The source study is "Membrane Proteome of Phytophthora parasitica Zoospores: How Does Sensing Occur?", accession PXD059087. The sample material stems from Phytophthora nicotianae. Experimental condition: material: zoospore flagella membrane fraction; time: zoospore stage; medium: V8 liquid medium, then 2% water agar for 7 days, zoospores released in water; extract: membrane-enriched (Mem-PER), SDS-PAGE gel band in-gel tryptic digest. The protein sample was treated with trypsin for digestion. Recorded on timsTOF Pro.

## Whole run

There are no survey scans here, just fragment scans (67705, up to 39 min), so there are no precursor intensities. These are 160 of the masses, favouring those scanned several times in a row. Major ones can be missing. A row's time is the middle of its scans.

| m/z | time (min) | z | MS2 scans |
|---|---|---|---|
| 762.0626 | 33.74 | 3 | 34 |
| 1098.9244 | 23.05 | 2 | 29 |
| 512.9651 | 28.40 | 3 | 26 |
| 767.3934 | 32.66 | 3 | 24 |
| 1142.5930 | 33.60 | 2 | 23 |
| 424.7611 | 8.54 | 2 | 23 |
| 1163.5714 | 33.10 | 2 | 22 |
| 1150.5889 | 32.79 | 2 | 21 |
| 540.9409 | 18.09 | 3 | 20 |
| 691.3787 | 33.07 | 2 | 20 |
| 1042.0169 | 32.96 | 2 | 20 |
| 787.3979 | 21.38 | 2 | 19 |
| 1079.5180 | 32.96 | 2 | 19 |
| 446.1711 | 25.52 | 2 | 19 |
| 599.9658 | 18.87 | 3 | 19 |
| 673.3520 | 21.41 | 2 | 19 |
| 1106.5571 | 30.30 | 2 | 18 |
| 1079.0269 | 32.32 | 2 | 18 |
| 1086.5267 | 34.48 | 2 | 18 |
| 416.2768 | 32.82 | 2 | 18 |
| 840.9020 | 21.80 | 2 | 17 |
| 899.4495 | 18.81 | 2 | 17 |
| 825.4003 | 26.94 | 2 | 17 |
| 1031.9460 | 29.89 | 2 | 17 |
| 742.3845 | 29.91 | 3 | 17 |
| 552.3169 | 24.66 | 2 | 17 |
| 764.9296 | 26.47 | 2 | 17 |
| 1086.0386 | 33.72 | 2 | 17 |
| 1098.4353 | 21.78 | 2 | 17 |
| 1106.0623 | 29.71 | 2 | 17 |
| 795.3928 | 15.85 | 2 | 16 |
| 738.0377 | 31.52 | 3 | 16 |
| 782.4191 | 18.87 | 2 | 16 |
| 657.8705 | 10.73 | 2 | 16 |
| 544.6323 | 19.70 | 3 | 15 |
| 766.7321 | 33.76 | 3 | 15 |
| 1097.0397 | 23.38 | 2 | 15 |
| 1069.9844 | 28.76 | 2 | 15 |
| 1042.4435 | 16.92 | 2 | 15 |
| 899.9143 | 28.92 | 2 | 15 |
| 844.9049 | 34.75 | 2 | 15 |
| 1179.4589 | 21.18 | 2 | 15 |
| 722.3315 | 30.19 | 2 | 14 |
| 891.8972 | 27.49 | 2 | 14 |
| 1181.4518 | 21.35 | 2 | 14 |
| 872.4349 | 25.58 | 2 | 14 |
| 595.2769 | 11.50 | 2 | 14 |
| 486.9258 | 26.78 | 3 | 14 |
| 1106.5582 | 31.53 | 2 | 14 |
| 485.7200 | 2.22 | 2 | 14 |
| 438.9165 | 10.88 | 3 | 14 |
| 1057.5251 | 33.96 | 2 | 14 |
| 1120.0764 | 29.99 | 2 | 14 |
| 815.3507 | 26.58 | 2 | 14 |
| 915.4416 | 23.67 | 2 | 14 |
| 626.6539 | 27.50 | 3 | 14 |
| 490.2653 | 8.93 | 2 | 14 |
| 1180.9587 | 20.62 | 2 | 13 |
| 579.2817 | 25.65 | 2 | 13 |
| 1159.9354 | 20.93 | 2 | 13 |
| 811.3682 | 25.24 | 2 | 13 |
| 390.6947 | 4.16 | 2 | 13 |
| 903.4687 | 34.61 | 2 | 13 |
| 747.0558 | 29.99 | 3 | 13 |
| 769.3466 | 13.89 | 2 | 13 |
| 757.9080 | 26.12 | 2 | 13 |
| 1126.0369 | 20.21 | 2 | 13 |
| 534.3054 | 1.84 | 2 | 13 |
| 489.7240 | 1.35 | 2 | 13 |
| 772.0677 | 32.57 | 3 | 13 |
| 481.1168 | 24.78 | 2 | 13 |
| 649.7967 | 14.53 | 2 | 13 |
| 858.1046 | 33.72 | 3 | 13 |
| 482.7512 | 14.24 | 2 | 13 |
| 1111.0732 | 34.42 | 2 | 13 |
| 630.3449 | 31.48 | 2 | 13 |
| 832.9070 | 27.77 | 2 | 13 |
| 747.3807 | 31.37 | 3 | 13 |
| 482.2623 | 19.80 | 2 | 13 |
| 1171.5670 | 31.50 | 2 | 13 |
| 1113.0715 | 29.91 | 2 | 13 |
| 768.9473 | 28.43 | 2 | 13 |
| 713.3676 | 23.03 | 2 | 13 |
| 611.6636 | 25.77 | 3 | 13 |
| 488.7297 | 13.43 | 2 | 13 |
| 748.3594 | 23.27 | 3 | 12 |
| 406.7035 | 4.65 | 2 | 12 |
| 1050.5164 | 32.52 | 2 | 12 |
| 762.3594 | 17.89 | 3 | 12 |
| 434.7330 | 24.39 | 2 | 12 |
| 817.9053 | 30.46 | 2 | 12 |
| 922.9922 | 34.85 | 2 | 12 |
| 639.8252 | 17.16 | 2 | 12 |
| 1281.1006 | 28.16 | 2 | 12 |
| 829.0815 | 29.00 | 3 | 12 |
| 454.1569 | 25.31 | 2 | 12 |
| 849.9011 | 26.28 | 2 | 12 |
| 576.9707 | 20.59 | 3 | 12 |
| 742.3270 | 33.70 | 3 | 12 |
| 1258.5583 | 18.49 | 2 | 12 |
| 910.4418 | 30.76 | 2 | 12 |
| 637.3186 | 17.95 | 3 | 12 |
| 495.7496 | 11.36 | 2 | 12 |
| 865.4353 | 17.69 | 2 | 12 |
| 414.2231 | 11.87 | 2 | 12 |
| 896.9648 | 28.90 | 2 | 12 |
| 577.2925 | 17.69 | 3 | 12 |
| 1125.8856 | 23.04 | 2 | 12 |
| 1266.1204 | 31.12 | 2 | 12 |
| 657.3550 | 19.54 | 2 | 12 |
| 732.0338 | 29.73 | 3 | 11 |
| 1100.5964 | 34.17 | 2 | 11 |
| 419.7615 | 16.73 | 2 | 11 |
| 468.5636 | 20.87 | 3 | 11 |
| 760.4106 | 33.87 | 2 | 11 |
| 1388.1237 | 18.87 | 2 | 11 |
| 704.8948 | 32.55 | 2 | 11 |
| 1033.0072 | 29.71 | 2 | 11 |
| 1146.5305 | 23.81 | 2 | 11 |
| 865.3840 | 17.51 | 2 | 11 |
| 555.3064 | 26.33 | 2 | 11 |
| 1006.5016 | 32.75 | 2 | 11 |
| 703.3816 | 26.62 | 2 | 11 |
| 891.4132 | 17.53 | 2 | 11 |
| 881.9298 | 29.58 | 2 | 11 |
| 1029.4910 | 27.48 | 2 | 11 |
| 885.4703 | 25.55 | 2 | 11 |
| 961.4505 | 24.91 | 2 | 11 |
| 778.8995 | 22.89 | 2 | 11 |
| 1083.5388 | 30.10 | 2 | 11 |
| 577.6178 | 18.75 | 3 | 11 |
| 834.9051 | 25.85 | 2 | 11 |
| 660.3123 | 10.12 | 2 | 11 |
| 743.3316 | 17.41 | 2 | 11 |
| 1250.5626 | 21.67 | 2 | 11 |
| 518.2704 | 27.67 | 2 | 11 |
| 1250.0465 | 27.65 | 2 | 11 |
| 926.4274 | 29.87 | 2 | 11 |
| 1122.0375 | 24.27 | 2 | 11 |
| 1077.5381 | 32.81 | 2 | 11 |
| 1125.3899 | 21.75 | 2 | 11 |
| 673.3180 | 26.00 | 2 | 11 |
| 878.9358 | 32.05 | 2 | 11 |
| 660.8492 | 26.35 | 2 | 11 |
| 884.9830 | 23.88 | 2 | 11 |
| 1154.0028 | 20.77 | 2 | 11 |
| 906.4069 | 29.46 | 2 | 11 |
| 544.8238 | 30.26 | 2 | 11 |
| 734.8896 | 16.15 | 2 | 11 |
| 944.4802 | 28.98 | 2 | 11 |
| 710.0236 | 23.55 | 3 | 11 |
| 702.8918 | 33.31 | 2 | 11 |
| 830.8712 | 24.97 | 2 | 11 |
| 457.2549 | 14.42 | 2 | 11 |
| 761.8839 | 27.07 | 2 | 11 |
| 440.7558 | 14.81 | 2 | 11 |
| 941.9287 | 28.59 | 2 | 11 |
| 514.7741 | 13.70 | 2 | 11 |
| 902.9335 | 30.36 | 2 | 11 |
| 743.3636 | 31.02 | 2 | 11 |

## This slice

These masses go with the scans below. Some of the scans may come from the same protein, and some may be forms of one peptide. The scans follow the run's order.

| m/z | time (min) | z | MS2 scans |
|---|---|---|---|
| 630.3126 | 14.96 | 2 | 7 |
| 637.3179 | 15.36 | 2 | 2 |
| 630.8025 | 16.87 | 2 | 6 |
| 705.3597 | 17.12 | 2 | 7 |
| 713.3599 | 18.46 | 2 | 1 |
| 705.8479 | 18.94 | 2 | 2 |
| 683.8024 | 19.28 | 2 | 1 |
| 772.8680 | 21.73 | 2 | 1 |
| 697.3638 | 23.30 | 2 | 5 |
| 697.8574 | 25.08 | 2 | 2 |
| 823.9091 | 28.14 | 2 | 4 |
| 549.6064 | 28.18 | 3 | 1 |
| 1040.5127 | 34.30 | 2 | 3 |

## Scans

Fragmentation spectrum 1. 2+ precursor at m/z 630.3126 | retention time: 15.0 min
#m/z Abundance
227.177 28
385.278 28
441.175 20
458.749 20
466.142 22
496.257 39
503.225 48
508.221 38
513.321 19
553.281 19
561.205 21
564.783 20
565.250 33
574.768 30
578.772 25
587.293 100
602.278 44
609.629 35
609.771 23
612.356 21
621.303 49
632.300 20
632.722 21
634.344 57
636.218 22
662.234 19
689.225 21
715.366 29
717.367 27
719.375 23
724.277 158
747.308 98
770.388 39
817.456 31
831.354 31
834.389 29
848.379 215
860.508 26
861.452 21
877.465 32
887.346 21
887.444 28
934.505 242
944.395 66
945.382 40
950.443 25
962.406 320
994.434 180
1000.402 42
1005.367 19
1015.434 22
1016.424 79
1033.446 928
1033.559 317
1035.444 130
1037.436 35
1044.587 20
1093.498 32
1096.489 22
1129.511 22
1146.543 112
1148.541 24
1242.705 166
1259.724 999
Shortlist:
1. LIANTC[+57.0215]NYYK - secure
Ion assignments: 227.177 -> b2; 508.221 -> y8-H2O++; 565.250 -> y9-NH3++; 587.293 -> y4; 621.303 -> prec-H2O++; 747.308 -> y5; 848.379 -> y6; 944.395 -> y7-H2O; 945.382 -> y7-NH3; 950.443 -> b8; 962.406 -> y7; 1015.434 -> y8-H2O; 1016.424 -> y8-NH3; 1033.446 -> y8; 1096.489 -> b9-NH3; 1129.511 -> y9-NH3; 1146.543 -> y9

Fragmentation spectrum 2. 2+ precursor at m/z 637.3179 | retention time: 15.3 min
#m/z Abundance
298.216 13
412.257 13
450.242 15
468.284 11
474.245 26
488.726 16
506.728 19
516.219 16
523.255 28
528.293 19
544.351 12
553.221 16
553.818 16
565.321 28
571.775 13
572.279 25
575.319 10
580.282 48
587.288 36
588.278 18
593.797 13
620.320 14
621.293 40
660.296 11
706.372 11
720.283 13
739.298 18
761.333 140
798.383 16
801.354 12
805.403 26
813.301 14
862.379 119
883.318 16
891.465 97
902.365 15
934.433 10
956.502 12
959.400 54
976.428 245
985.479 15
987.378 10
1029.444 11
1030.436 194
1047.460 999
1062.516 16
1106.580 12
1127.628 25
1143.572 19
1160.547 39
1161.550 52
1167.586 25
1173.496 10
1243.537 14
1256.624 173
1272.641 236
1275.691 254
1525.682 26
Against scan 1, the neutral mass is about 14.01 Da heavier. Shared peaks include scan 1's y4. Shifted by that mass: scan 1's y5 to 761.333, y6 to 862.379, y7 to 976.428, y8 to 1047.460, y9 to 1160.547.
Shortlist:
1. LIANTC[+71.0371]NYYK - probable
Ion assignments: 298.216 -> b3; 412.257 -> b4; 571.775 -> y9-H2O++; 587.288 -> y4; 761.333 -> y5; 862.379 -> y6; 959.400 -> y7-NH3; 976.428 -> y7; 1029.444 -> y8-H2O; 1030.436 -> y8-NH3; 1047.460 -> y8; 1160.547 -> y9; 1161.550 -> y9 13C

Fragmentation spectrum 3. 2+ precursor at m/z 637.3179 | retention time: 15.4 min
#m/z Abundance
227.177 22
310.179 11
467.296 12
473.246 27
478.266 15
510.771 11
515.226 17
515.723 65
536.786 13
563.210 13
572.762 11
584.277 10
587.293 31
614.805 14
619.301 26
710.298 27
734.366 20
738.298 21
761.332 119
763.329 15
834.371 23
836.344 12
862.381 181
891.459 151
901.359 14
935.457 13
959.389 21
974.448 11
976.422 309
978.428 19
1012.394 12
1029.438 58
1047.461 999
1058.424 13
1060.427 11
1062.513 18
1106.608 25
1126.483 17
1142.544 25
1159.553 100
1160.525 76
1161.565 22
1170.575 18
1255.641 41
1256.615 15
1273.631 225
Same precursor as scan 2 and at about the same time. The peaks in common include that scan's y4, y5, y6, y7 and y8.
Shortlist:
1. LIANTC[+71.0371]NYYK - probable
Ion assignments: 227.177 -> b2; 310.179 -> y2; 473.246 -> y3; 515.226 -> y8-H2O++; 515.723 -> y8-NH3++; 587.293 -> y4; 761.332 -> y5; 862.381 -> y6; 959.389 -> y7-NH3; 976.422 -> y7; 1029.438 -> y8-H2O; 1047.461 -> y8; 1142.544 -> y9-H2O; 1273.631 -> prec

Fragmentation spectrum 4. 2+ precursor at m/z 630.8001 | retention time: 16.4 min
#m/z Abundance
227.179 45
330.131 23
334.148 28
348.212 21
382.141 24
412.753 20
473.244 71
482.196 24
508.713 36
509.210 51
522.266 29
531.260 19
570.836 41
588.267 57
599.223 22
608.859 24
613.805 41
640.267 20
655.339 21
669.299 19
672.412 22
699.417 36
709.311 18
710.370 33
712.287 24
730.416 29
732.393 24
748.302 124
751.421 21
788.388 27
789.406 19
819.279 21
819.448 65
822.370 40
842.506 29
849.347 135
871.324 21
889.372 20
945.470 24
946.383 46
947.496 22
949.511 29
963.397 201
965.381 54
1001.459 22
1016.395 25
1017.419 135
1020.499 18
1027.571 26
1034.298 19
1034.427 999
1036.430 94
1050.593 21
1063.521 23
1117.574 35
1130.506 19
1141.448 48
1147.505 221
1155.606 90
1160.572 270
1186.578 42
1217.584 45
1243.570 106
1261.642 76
Compared with scan 1, this peptide measures about 0.98 Da heavier. Recurring here: that scan's b2. Moved by the same mass: that scan's y4 to 588.267, y6 to 849.347, y7 to 963.397, y8 to 1034.427, y9 to 1147.505.
Shortlist:
1. LIANTC[+57.0215]N[+0.9840]YYK - secure
Ion assignments: 227.179 -> b2; 473.244 -> y3; 482.196 -> y7++; 508.713 -> y8-H2O++; 509.210 -> y8-NH3++; 588.267 -> y4; 748.302 -> y5; 849.347 -> y6; 963.397 -> y7; 1016.395 -> y8-H2O; 1034.427 -> y8; 1147.505 -> y9

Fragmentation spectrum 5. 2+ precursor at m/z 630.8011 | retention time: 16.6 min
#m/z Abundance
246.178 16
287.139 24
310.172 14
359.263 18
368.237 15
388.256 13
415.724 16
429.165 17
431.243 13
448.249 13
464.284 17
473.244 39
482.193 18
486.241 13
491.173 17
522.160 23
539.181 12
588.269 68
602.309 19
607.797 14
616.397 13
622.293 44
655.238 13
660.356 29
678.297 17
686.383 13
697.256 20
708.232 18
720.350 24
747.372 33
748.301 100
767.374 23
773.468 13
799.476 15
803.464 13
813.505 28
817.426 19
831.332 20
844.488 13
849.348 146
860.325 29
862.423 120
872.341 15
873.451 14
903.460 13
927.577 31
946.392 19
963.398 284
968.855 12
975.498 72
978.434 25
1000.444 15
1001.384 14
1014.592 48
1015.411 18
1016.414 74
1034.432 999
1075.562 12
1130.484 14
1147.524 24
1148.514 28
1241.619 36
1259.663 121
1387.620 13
Same precursor as scan 4 and at about the same time. Shared peaks include scan 4's y3, y4, y5, y6, y7, y7++, y8 and y9.
Shortlist:
1. LIANTC[+57.0215]N[+0.9840]YYK - secure
Ion assignments: 287.139 -> int ANT; 310.172 -> y2; 473.244 -> y3; 482.193 -> y7++; 588.269 -> y4; 622.293 -> prec-NH3++; 748.301 -> y5; 831.332 -> y6-H2O; 849.348 -> y6; 963.398 -> y7; 1016.414 -> y8-H2O; 1034.432 -> y8; 1130.484 -> y9-NH3; 1147.524 -> y9

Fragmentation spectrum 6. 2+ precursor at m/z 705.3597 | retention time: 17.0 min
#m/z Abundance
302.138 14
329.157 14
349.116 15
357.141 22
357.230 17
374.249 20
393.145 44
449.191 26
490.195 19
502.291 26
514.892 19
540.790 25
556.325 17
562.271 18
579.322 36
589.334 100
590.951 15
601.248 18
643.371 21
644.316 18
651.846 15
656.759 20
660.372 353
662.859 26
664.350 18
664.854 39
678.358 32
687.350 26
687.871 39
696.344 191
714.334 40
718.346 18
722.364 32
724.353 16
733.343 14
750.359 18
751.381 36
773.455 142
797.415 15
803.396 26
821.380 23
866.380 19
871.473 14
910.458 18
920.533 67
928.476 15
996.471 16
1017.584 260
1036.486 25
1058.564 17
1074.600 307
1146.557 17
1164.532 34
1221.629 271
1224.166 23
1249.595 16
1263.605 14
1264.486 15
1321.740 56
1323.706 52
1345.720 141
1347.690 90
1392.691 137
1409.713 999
Shortlist:
1. STM[+15.9949]GPFIASQQVK - secure
Ion assignments: 393.145 -> b4; 490.195 -> b5; 502.291 -> y4; 589.334 -> y5; 660.372 -> y6; 696.344 -> prec-H2O++; 750.359 -> b7; 773.455 -> y7; 821.380 -> b8; 920.533 -> y8; 1017.584 -> y9; 1036.486 -> b10; 1074.600 -> y10; 1164.532 -> b11; 1221.629 -> y11; 1263.605 -> b12; 1409.713 -> prec

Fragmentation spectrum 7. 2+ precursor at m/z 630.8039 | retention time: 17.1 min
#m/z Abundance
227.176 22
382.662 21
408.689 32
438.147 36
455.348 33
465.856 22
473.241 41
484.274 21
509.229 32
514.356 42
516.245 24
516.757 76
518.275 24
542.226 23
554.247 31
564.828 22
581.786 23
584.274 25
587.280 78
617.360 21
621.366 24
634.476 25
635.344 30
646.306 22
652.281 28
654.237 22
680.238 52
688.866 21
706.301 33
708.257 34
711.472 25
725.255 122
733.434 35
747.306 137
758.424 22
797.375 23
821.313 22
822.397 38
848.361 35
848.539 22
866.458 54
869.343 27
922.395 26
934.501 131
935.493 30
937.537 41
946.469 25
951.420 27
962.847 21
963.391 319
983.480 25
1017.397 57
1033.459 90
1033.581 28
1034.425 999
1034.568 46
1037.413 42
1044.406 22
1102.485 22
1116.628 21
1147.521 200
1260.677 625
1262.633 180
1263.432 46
Same precursor as scan 5 and at about the same time. A modification may sit on another residue here, which would move the fragments between the two sites. Shared peaks include scan 5's y3, y7, y8 and y9.
Shortlist:
1. LIAN[+0.9840]TC[+57.0215]NYYK - secure
Ion assignments: 227.176 -> b2; 438.147 -> int C[+57.0215]NY; 473.241 -> y3; 587.280 -> y4; 747.306 -> y5; 848.361 -> y6; 951.420 -> b8; 963.391 -> y7; 1017.397 -> y8-NH3; 1034.425 -> y8; 1147.521 -> y9

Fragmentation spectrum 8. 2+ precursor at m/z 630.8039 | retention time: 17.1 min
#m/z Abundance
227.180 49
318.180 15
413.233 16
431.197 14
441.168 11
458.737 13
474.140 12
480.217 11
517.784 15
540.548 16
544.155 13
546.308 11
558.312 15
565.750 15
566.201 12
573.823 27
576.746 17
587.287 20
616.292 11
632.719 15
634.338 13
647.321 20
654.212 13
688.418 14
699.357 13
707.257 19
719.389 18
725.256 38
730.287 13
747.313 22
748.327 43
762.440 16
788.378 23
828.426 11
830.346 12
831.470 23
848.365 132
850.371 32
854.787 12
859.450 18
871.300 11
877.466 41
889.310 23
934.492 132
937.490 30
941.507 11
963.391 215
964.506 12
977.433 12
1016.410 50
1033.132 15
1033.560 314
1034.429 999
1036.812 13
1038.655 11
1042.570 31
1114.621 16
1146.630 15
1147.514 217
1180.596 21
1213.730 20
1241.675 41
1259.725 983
Same precursor as scan 7 and at about the same time. The peaks in common include scan 7's y4, y5, y6, y7, y8 and y9.
Shortlist:
1. LIAN[+0.9840]TC[+57.0215]NYYK - secure
Ion assignments: 565.750 -> y9-NH3++; 587.287 -> y4; 730.287 -> y5-NH3; 747.313 -> y5; 830.346 -> y6-H2O; 848.365 -> y6; 963.391 -> y7; 1016.410 -> y8-H2O; 1034.429 -> y8; 1147.514 -> y9

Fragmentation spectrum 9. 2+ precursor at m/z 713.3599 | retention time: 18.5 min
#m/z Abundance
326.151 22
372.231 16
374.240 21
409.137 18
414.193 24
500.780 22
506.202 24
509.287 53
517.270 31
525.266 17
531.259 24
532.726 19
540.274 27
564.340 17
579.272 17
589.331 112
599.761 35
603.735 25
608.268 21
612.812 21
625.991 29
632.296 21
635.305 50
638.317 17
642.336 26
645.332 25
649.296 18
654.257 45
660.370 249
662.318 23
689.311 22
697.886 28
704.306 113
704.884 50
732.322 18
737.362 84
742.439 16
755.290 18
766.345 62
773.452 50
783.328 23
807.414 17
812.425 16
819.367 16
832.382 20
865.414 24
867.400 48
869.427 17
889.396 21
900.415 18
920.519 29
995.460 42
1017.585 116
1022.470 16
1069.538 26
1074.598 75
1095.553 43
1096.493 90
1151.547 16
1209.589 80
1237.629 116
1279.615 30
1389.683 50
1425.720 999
Relative to scan 6, this peptide measures about 16.00 Da heavier. The peaks in common include scan 6's y5, y6, y7, y8, y9 and y10. Shifted by that mass: that scan's b4 to 409.137, b7 to 766.345, b12 to 1279.615, y11 to 1237.629.
Shortlist:
1. STM[+31.9898]GPFIASQQVK - probable
Ion assignments: 374.240 -> y3; 409.137 -> b4; 500.780 -> y9-NH3++; 509.287 -> y9++; 589.331 -> y5; 660.370 -> y6; 766.345 -> b7; 773.452 -> y7; 819.367 -> b8-H2O; 920.519 -> y8; 1017.585 -> y9; 1074.598 -> y10; 1237.629 -> y11; 1279.615 -> b12

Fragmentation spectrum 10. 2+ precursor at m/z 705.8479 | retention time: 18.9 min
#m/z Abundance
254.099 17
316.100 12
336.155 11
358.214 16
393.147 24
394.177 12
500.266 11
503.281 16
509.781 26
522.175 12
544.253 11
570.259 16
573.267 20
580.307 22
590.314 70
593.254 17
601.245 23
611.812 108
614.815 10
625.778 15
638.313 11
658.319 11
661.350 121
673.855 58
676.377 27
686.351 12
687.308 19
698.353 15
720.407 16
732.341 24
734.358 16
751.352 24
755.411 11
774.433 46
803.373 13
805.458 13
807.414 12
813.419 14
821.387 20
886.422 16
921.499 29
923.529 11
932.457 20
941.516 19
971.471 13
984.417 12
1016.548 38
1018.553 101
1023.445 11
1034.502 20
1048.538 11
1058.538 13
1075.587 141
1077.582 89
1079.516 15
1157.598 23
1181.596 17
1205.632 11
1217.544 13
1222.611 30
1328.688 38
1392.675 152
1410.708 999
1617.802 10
Shortlist:
1. STM[+15.9949]GPFIASQ[+0.9840]QVK - uncertain
2. STM[+15.9949]GPFIASQQ[+0.9840]VK - uncertain
The peaks do not settle the modification site.
Ion assignments for the leading candidate: 358.214 -> int PFI; 393.147 -> b4; 503.281 -> y4; 509.781 -> y9++; 573.267 -> b6-CH4SO; 590.314 -> y5; 611.812 -> y11++; 661.350 -> y6; 686.351 -> b7-CH4SO; 732.341 -> b7-H2O; 774.433 -> y7; 803.373 -> b8-H2O; 821.387 -> b8; 921.499 -> y8; 1018.553 -> y9; 1075.587 -> y10; 1222.611 -> y11

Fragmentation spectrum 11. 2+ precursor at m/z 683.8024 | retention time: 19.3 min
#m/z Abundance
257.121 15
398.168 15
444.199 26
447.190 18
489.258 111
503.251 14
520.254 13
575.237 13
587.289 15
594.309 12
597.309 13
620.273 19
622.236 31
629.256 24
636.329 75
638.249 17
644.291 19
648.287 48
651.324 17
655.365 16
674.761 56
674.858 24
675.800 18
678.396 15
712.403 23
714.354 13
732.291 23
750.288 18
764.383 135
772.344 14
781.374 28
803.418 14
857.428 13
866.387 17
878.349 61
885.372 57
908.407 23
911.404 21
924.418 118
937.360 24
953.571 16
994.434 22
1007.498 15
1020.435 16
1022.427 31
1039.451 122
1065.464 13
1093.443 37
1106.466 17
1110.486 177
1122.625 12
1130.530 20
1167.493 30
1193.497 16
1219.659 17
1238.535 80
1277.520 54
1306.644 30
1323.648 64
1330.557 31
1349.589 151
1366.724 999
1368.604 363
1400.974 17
Shortlist:
1. AGGAADC[+57.0215]QFWQR - secure
Ion assignments: 257.121 -> b4; 489.258 -> y3; 636.329 -> y4; 648.287 -> y11++; 764.383 -> y5; 878.349 -> b9; 924.418 -> y6; 1022.427 -> y7-NH3; 1039.451 -> y7; 1093.443 -> y8-NH3; 1110.486 -> y8; 1238.535 -> y10

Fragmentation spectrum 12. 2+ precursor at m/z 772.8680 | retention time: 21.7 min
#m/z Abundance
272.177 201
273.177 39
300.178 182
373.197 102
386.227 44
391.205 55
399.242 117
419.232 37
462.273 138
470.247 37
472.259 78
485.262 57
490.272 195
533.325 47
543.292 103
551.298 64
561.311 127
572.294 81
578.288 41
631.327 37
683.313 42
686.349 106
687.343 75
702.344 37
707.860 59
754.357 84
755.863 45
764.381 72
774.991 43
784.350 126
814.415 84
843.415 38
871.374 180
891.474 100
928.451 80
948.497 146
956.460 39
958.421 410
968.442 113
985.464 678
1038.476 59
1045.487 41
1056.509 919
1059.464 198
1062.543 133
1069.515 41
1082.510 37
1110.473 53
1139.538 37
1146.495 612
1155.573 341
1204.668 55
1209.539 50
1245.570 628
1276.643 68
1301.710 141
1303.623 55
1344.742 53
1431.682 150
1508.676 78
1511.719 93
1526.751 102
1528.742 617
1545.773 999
Shortlist:
1. LWVSTSSTSYEER - secure
Ion assignments: 272.177 -> a2; 300.178 -> b2; 399.242 -> b3; 683.313 -> y5; 784.350 -> y6; 871.374 -> y7; 958.421 -> y8; 1059.464 -> y9; 1146.495 -> y10; 1245.570 -> y11
Further peaks fit a co-eluting peptide: AATFVAGNQNWNPR (2+), giving 490.272 -> b5; 572.294 -> y4; 985.464 -> y8; 1056.509 -> y9; 1155.573 -> y10

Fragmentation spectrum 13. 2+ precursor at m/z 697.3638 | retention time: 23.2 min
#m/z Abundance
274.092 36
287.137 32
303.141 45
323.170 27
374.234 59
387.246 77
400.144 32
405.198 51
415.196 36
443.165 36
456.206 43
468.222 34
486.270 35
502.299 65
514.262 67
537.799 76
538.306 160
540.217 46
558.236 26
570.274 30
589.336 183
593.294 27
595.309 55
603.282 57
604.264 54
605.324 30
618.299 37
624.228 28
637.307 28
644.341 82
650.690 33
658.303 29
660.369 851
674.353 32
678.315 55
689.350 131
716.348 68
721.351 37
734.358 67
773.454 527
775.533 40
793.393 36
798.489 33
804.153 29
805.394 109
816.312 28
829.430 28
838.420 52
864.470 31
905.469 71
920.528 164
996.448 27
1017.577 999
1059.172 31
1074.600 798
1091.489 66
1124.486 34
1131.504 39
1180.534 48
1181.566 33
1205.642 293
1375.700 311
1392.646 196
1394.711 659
Relative to scan 6, the neutral mass is about 15.99 Da lighter. Recurring here: scan 6's y4, y5, y6, y7, y8, y9 and y10. Shifted by that mass: that scan's b7 to 734.358, b8 to 805.394, y11 to 1205.642.
Shortlist:
1. STMGPFIASQQVK - secure
Ion assignments: 287.137 -> int ASQ; 415.196 -> int ASQQ; 502.299 -> y4; 537.799 -> y10++; 589.336 -> y5; 644.341 -> int PFIASQ; 660.369 -> y6; 716.348 -> b7-H2O; 734.358 -> b7; 773.454 -> y7; 805.394 -> b8; 920.528 -> y8; 1017.577 -> y9; 1074.600 -> y10; 1131.504 -> b11-NH3; 1205.642 -> y11

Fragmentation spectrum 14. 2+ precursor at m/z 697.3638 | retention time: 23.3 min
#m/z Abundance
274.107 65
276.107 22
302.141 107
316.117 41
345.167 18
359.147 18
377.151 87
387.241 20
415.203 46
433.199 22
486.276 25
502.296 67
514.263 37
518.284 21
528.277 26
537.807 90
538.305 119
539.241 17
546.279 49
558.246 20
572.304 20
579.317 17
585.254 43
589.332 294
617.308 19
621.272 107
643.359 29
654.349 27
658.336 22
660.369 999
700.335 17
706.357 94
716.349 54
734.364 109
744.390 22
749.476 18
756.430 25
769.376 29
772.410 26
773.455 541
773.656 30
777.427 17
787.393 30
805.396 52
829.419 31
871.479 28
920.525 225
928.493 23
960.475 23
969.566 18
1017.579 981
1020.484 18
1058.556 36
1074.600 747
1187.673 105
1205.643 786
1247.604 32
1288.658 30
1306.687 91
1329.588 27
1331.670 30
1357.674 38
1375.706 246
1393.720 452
Same precursor as scan 13 and at about the same time. Recurring here: scan 13's y5, y6, y7, y8, y9, y10, y10++ and y11.
Shortlist:
1. STMGPFIASQQVK - secure
Ion assignments: 377.151 -> b4; 502.296 -> y4; 537.807 -> y10++; 538.305 -> y10++ 13C; 572.304 -> y5-NH3; 589.332 -> y5; 621.272 -> b6; 660.369 -> y6; 716.349 -> b7-H2O; 734.364 -> b7; 756.430 -> y7-NH3; 773.455 -> y7; 787.393 -> b8-H2O; 805.396 -> b8; 920.525 -> y8; 1017.579 -> y9; 1020.484 -> b10; 1074.600 -> y10; 1205.643 -> y11; 1247.604 -> b12; 1306.687 -> y12; 1393.720 -> prec

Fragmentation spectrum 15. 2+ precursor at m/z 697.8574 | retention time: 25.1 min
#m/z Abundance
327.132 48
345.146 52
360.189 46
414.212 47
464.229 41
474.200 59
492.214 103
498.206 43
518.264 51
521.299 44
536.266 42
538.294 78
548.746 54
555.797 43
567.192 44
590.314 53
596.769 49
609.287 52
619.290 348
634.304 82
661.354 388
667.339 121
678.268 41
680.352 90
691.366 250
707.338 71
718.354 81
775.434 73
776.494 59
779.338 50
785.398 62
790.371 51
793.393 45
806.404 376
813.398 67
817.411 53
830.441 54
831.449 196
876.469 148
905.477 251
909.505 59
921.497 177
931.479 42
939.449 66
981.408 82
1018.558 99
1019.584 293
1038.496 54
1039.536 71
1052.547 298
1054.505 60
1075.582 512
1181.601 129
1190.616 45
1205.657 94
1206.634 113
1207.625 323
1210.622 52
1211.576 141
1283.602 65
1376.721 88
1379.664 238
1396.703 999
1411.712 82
Shortlist:
1. STMGPFIASQ[+0.9840]QVK - uncertain
2. STMGPFIASQQ[+0.9840]VK - uncertain
The peaks do not settle the modification site.
Ion assignments for the leading candidate: 474.200 -> b5; 538.294 -> y10++; 590.314 -> y5; 661.354 -> y6; 921.497 -> y8; 1018.558 -> y9; 1075.582 -> y10; 1206.634 -> y11

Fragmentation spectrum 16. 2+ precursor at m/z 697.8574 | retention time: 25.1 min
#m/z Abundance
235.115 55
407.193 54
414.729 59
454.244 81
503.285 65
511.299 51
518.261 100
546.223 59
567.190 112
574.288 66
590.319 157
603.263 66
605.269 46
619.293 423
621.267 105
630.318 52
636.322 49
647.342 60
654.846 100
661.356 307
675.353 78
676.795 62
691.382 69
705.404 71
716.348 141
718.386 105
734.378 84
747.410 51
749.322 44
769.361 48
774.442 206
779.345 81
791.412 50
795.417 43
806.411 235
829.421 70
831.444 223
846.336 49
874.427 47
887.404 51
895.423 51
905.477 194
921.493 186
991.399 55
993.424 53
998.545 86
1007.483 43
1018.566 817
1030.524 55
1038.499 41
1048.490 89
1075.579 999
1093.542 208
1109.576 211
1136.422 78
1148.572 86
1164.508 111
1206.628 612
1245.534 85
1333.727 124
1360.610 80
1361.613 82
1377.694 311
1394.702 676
Relative to scan 13, the neutral mass is about 0.99 Da heavier. Shifted by that mass: scan 13's y4 to 503.285, y5 to 590.319, y6 to 661.356, y7 to 774.442, y9 to 1018.566.
Shortlist:
1. STMGPFIASQ[+0.9840]QVK - uncertain
2. STMGPFIASQQ[+0.9840]VK - uncertain
The peaks do not settle the modification site.
Ion assignments for the leading candidate: 503.285 -> y4; 590.319 -> y5; 603.263 -> b6-H2O; 621.267 -> b6; 661.356 -> y6; 716.348 -> b7-H2O; 774.442 -> y7; 874.427 -> b9-H2O; 1018.566 -> y9; 1075.579 -> y10; 1206.628 -> y11; 1394.702 -> prec

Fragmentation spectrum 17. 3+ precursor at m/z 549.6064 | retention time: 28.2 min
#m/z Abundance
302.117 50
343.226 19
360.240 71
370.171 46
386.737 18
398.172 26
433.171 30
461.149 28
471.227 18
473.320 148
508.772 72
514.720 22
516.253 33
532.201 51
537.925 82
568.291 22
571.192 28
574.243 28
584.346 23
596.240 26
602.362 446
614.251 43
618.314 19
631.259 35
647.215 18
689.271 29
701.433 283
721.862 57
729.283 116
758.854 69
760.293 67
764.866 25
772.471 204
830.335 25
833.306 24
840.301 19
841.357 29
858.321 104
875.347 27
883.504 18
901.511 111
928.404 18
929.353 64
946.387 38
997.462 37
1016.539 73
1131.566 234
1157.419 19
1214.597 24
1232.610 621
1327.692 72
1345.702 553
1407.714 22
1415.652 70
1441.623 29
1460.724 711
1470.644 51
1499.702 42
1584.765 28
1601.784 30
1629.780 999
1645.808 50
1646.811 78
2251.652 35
Shortlist:
1. WDLTDDEAVELGKR - secure
Ion assignments: 302.117 -> b2; 360.240 -> y3; 386.737 -> y7++; 461.149 -> int TDDE; 473.320 -> y4; 508.772 -> y9++; 516.253 -> b4; 584.346 -> y5-H2O; 602.362 -> y5; 701.433 -> y6; 721.862 -> y13-H2O++; 772.471 -> y7; 875.347 -> b7; 883.504 -> y8-H2O; 901.511 -> y8; 946.387 -> b8; 1016.539 -> y9; 1131.566 -> y10; 1214.597 -> y11-H2O; 1232.610 -> y11; 1327.692 -> y12-H2O; 1345.702 -> y12; 1460.724 -> y13; 1646.811 -> prec

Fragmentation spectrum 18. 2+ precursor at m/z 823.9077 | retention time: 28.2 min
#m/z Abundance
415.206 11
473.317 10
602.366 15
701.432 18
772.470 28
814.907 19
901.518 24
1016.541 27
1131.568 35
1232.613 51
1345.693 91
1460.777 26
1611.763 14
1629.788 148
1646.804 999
The same neutral mass as scan 17, in a different charge state and at about the same time. The peaks in common include scan 17's y5, y6, y7, y8, y9, y10, y11 and y12.
Shortlist:
1. WDLTDDEAVELGKR - secure
Ion assignments: 473.317 -> y4; 602.366 -> y5; 701.432 -> y6; 772.470 -> y7; 814.907 -> prec-H2O++; 901.518 -> y8; 1016.541 -> y9; 1131.568 -> y10; 1232.613 -> y11; 1345.693 -> y12; 1646.804 -> prec

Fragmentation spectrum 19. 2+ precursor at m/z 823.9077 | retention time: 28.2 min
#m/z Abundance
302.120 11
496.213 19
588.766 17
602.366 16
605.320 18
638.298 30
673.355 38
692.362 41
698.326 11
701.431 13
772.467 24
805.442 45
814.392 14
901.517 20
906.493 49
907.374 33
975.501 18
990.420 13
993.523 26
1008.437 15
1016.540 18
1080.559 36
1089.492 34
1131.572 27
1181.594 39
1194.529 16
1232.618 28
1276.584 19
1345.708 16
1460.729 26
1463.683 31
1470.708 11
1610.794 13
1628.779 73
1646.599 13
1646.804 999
Same precursor as scan 18 and at about the same time. Recurring here: scan 18's y5, y6, y7, y8, y9, y10, y11 and y12.
Shortlist:
1. WDLTDDEAVELGKR - probable
Ion assignments: 302.120 -> b2; 602.366 -> y5; 673.355 -> y12++; 701.431 -> y6; 772.467 -> y7; 901.517 -> y8; 1016.540 -> y9; 1131.572 -> y10; 1232.618 -> y11; 1345.708 -> y12; 1460.729 -> y13; 1646.804 -> prec

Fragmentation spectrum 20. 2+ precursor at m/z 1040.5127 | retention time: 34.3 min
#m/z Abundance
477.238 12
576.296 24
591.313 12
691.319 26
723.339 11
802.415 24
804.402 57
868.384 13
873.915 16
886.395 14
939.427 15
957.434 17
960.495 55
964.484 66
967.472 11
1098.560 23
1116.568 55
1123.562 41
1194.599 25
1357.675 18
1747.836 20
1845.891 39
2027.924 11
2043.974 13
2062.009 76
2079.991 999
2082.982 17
Shortlist:
1. FSVGSGSTYAYGVLDTNWR - probable
Ion assignments: 576.296 -> y4; 691.319 -> y5; 723.339 -> b8; 804.402 -> y6; 868.384 -> b9-H2O; 873.915 -> y16++; 886.395 -> b9; 939.427 -> b10-H2O; 957.434 -> b10; 960.495 -> y8; 1123.562 -> y9; 1194.599 -> y10; 1357.675 -> y11; 1845.891 -> y17; 2079.991 -> prec

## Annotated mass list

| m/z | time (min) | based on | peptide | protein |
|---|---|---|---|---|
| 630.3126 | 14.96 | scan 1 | LIANTC[+57.0215]NYYK | Proteasome subunit beta (W2HU14) |
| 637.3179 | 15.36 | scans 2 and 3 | LIANTC[+71.0371]NYYK | Proteasome subunit beta (W2HU14) |
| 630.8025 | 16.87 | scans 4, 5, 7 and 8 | LIAN[+0.9840]TC[+57.0215]NYYK | Proteasome subunit beta (W2HU14) |
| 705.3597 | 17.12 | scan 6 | STM[+15.9949]GPFIASQQVK | Proteasome subunit beta (W2HU14) |
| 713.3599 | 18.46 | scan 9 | STM[+31.9898]GPFIASQQVK | Proteasome subunit beta (W2HU14) |
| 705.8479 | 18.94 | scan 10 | STM[+15.9949]GPFIASQ[+0.9840]QVK (site uncertain) | Proteasome subunit beta (W2HU14) |
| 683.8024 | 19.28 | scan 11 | AGGAADC[+57.0215]QFWQR | Proteasome subunit beta (W2HU14) |
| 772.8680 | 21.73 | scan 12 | LWVSTSSTSYEER | Niemann-Pick C1 protein (A0A0W8C9D8) |
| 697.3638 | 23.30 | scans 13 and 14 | STMGPFIASQQVK | Proteasome subunit beta (W2HU14) |
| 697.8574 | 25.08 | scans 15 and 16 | STMGPFIASQ[+0.9840]QVK (site uncertain) | Proteasome subunit beta (W2HU14) |
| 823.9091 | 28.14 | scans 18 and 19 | WDLTDDEAVELGKR | Proteasome subunit beta (W2HU14) |
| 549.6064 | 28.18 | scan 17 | WDLTDDEAVELGKR | Proteasome subunit beta (W2HU14) |
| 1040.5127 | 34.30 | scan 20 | FSVGSGSTYAYGVLDTNWR | Proteasome subunit beta (W2HU14) |

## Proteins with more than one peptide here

- Scans 1, 2, 3, 4, 5, 6, 7, 8, 9, 10, 11, 13, 14, 15, 16, 17, 18, 19 and 20: 5 peptides of Proteasome subunit beta (AM587_10002159, W2HU14). These scans cover residues 102-114, 128-139, 164-173 and 212-244 of its 288 residues.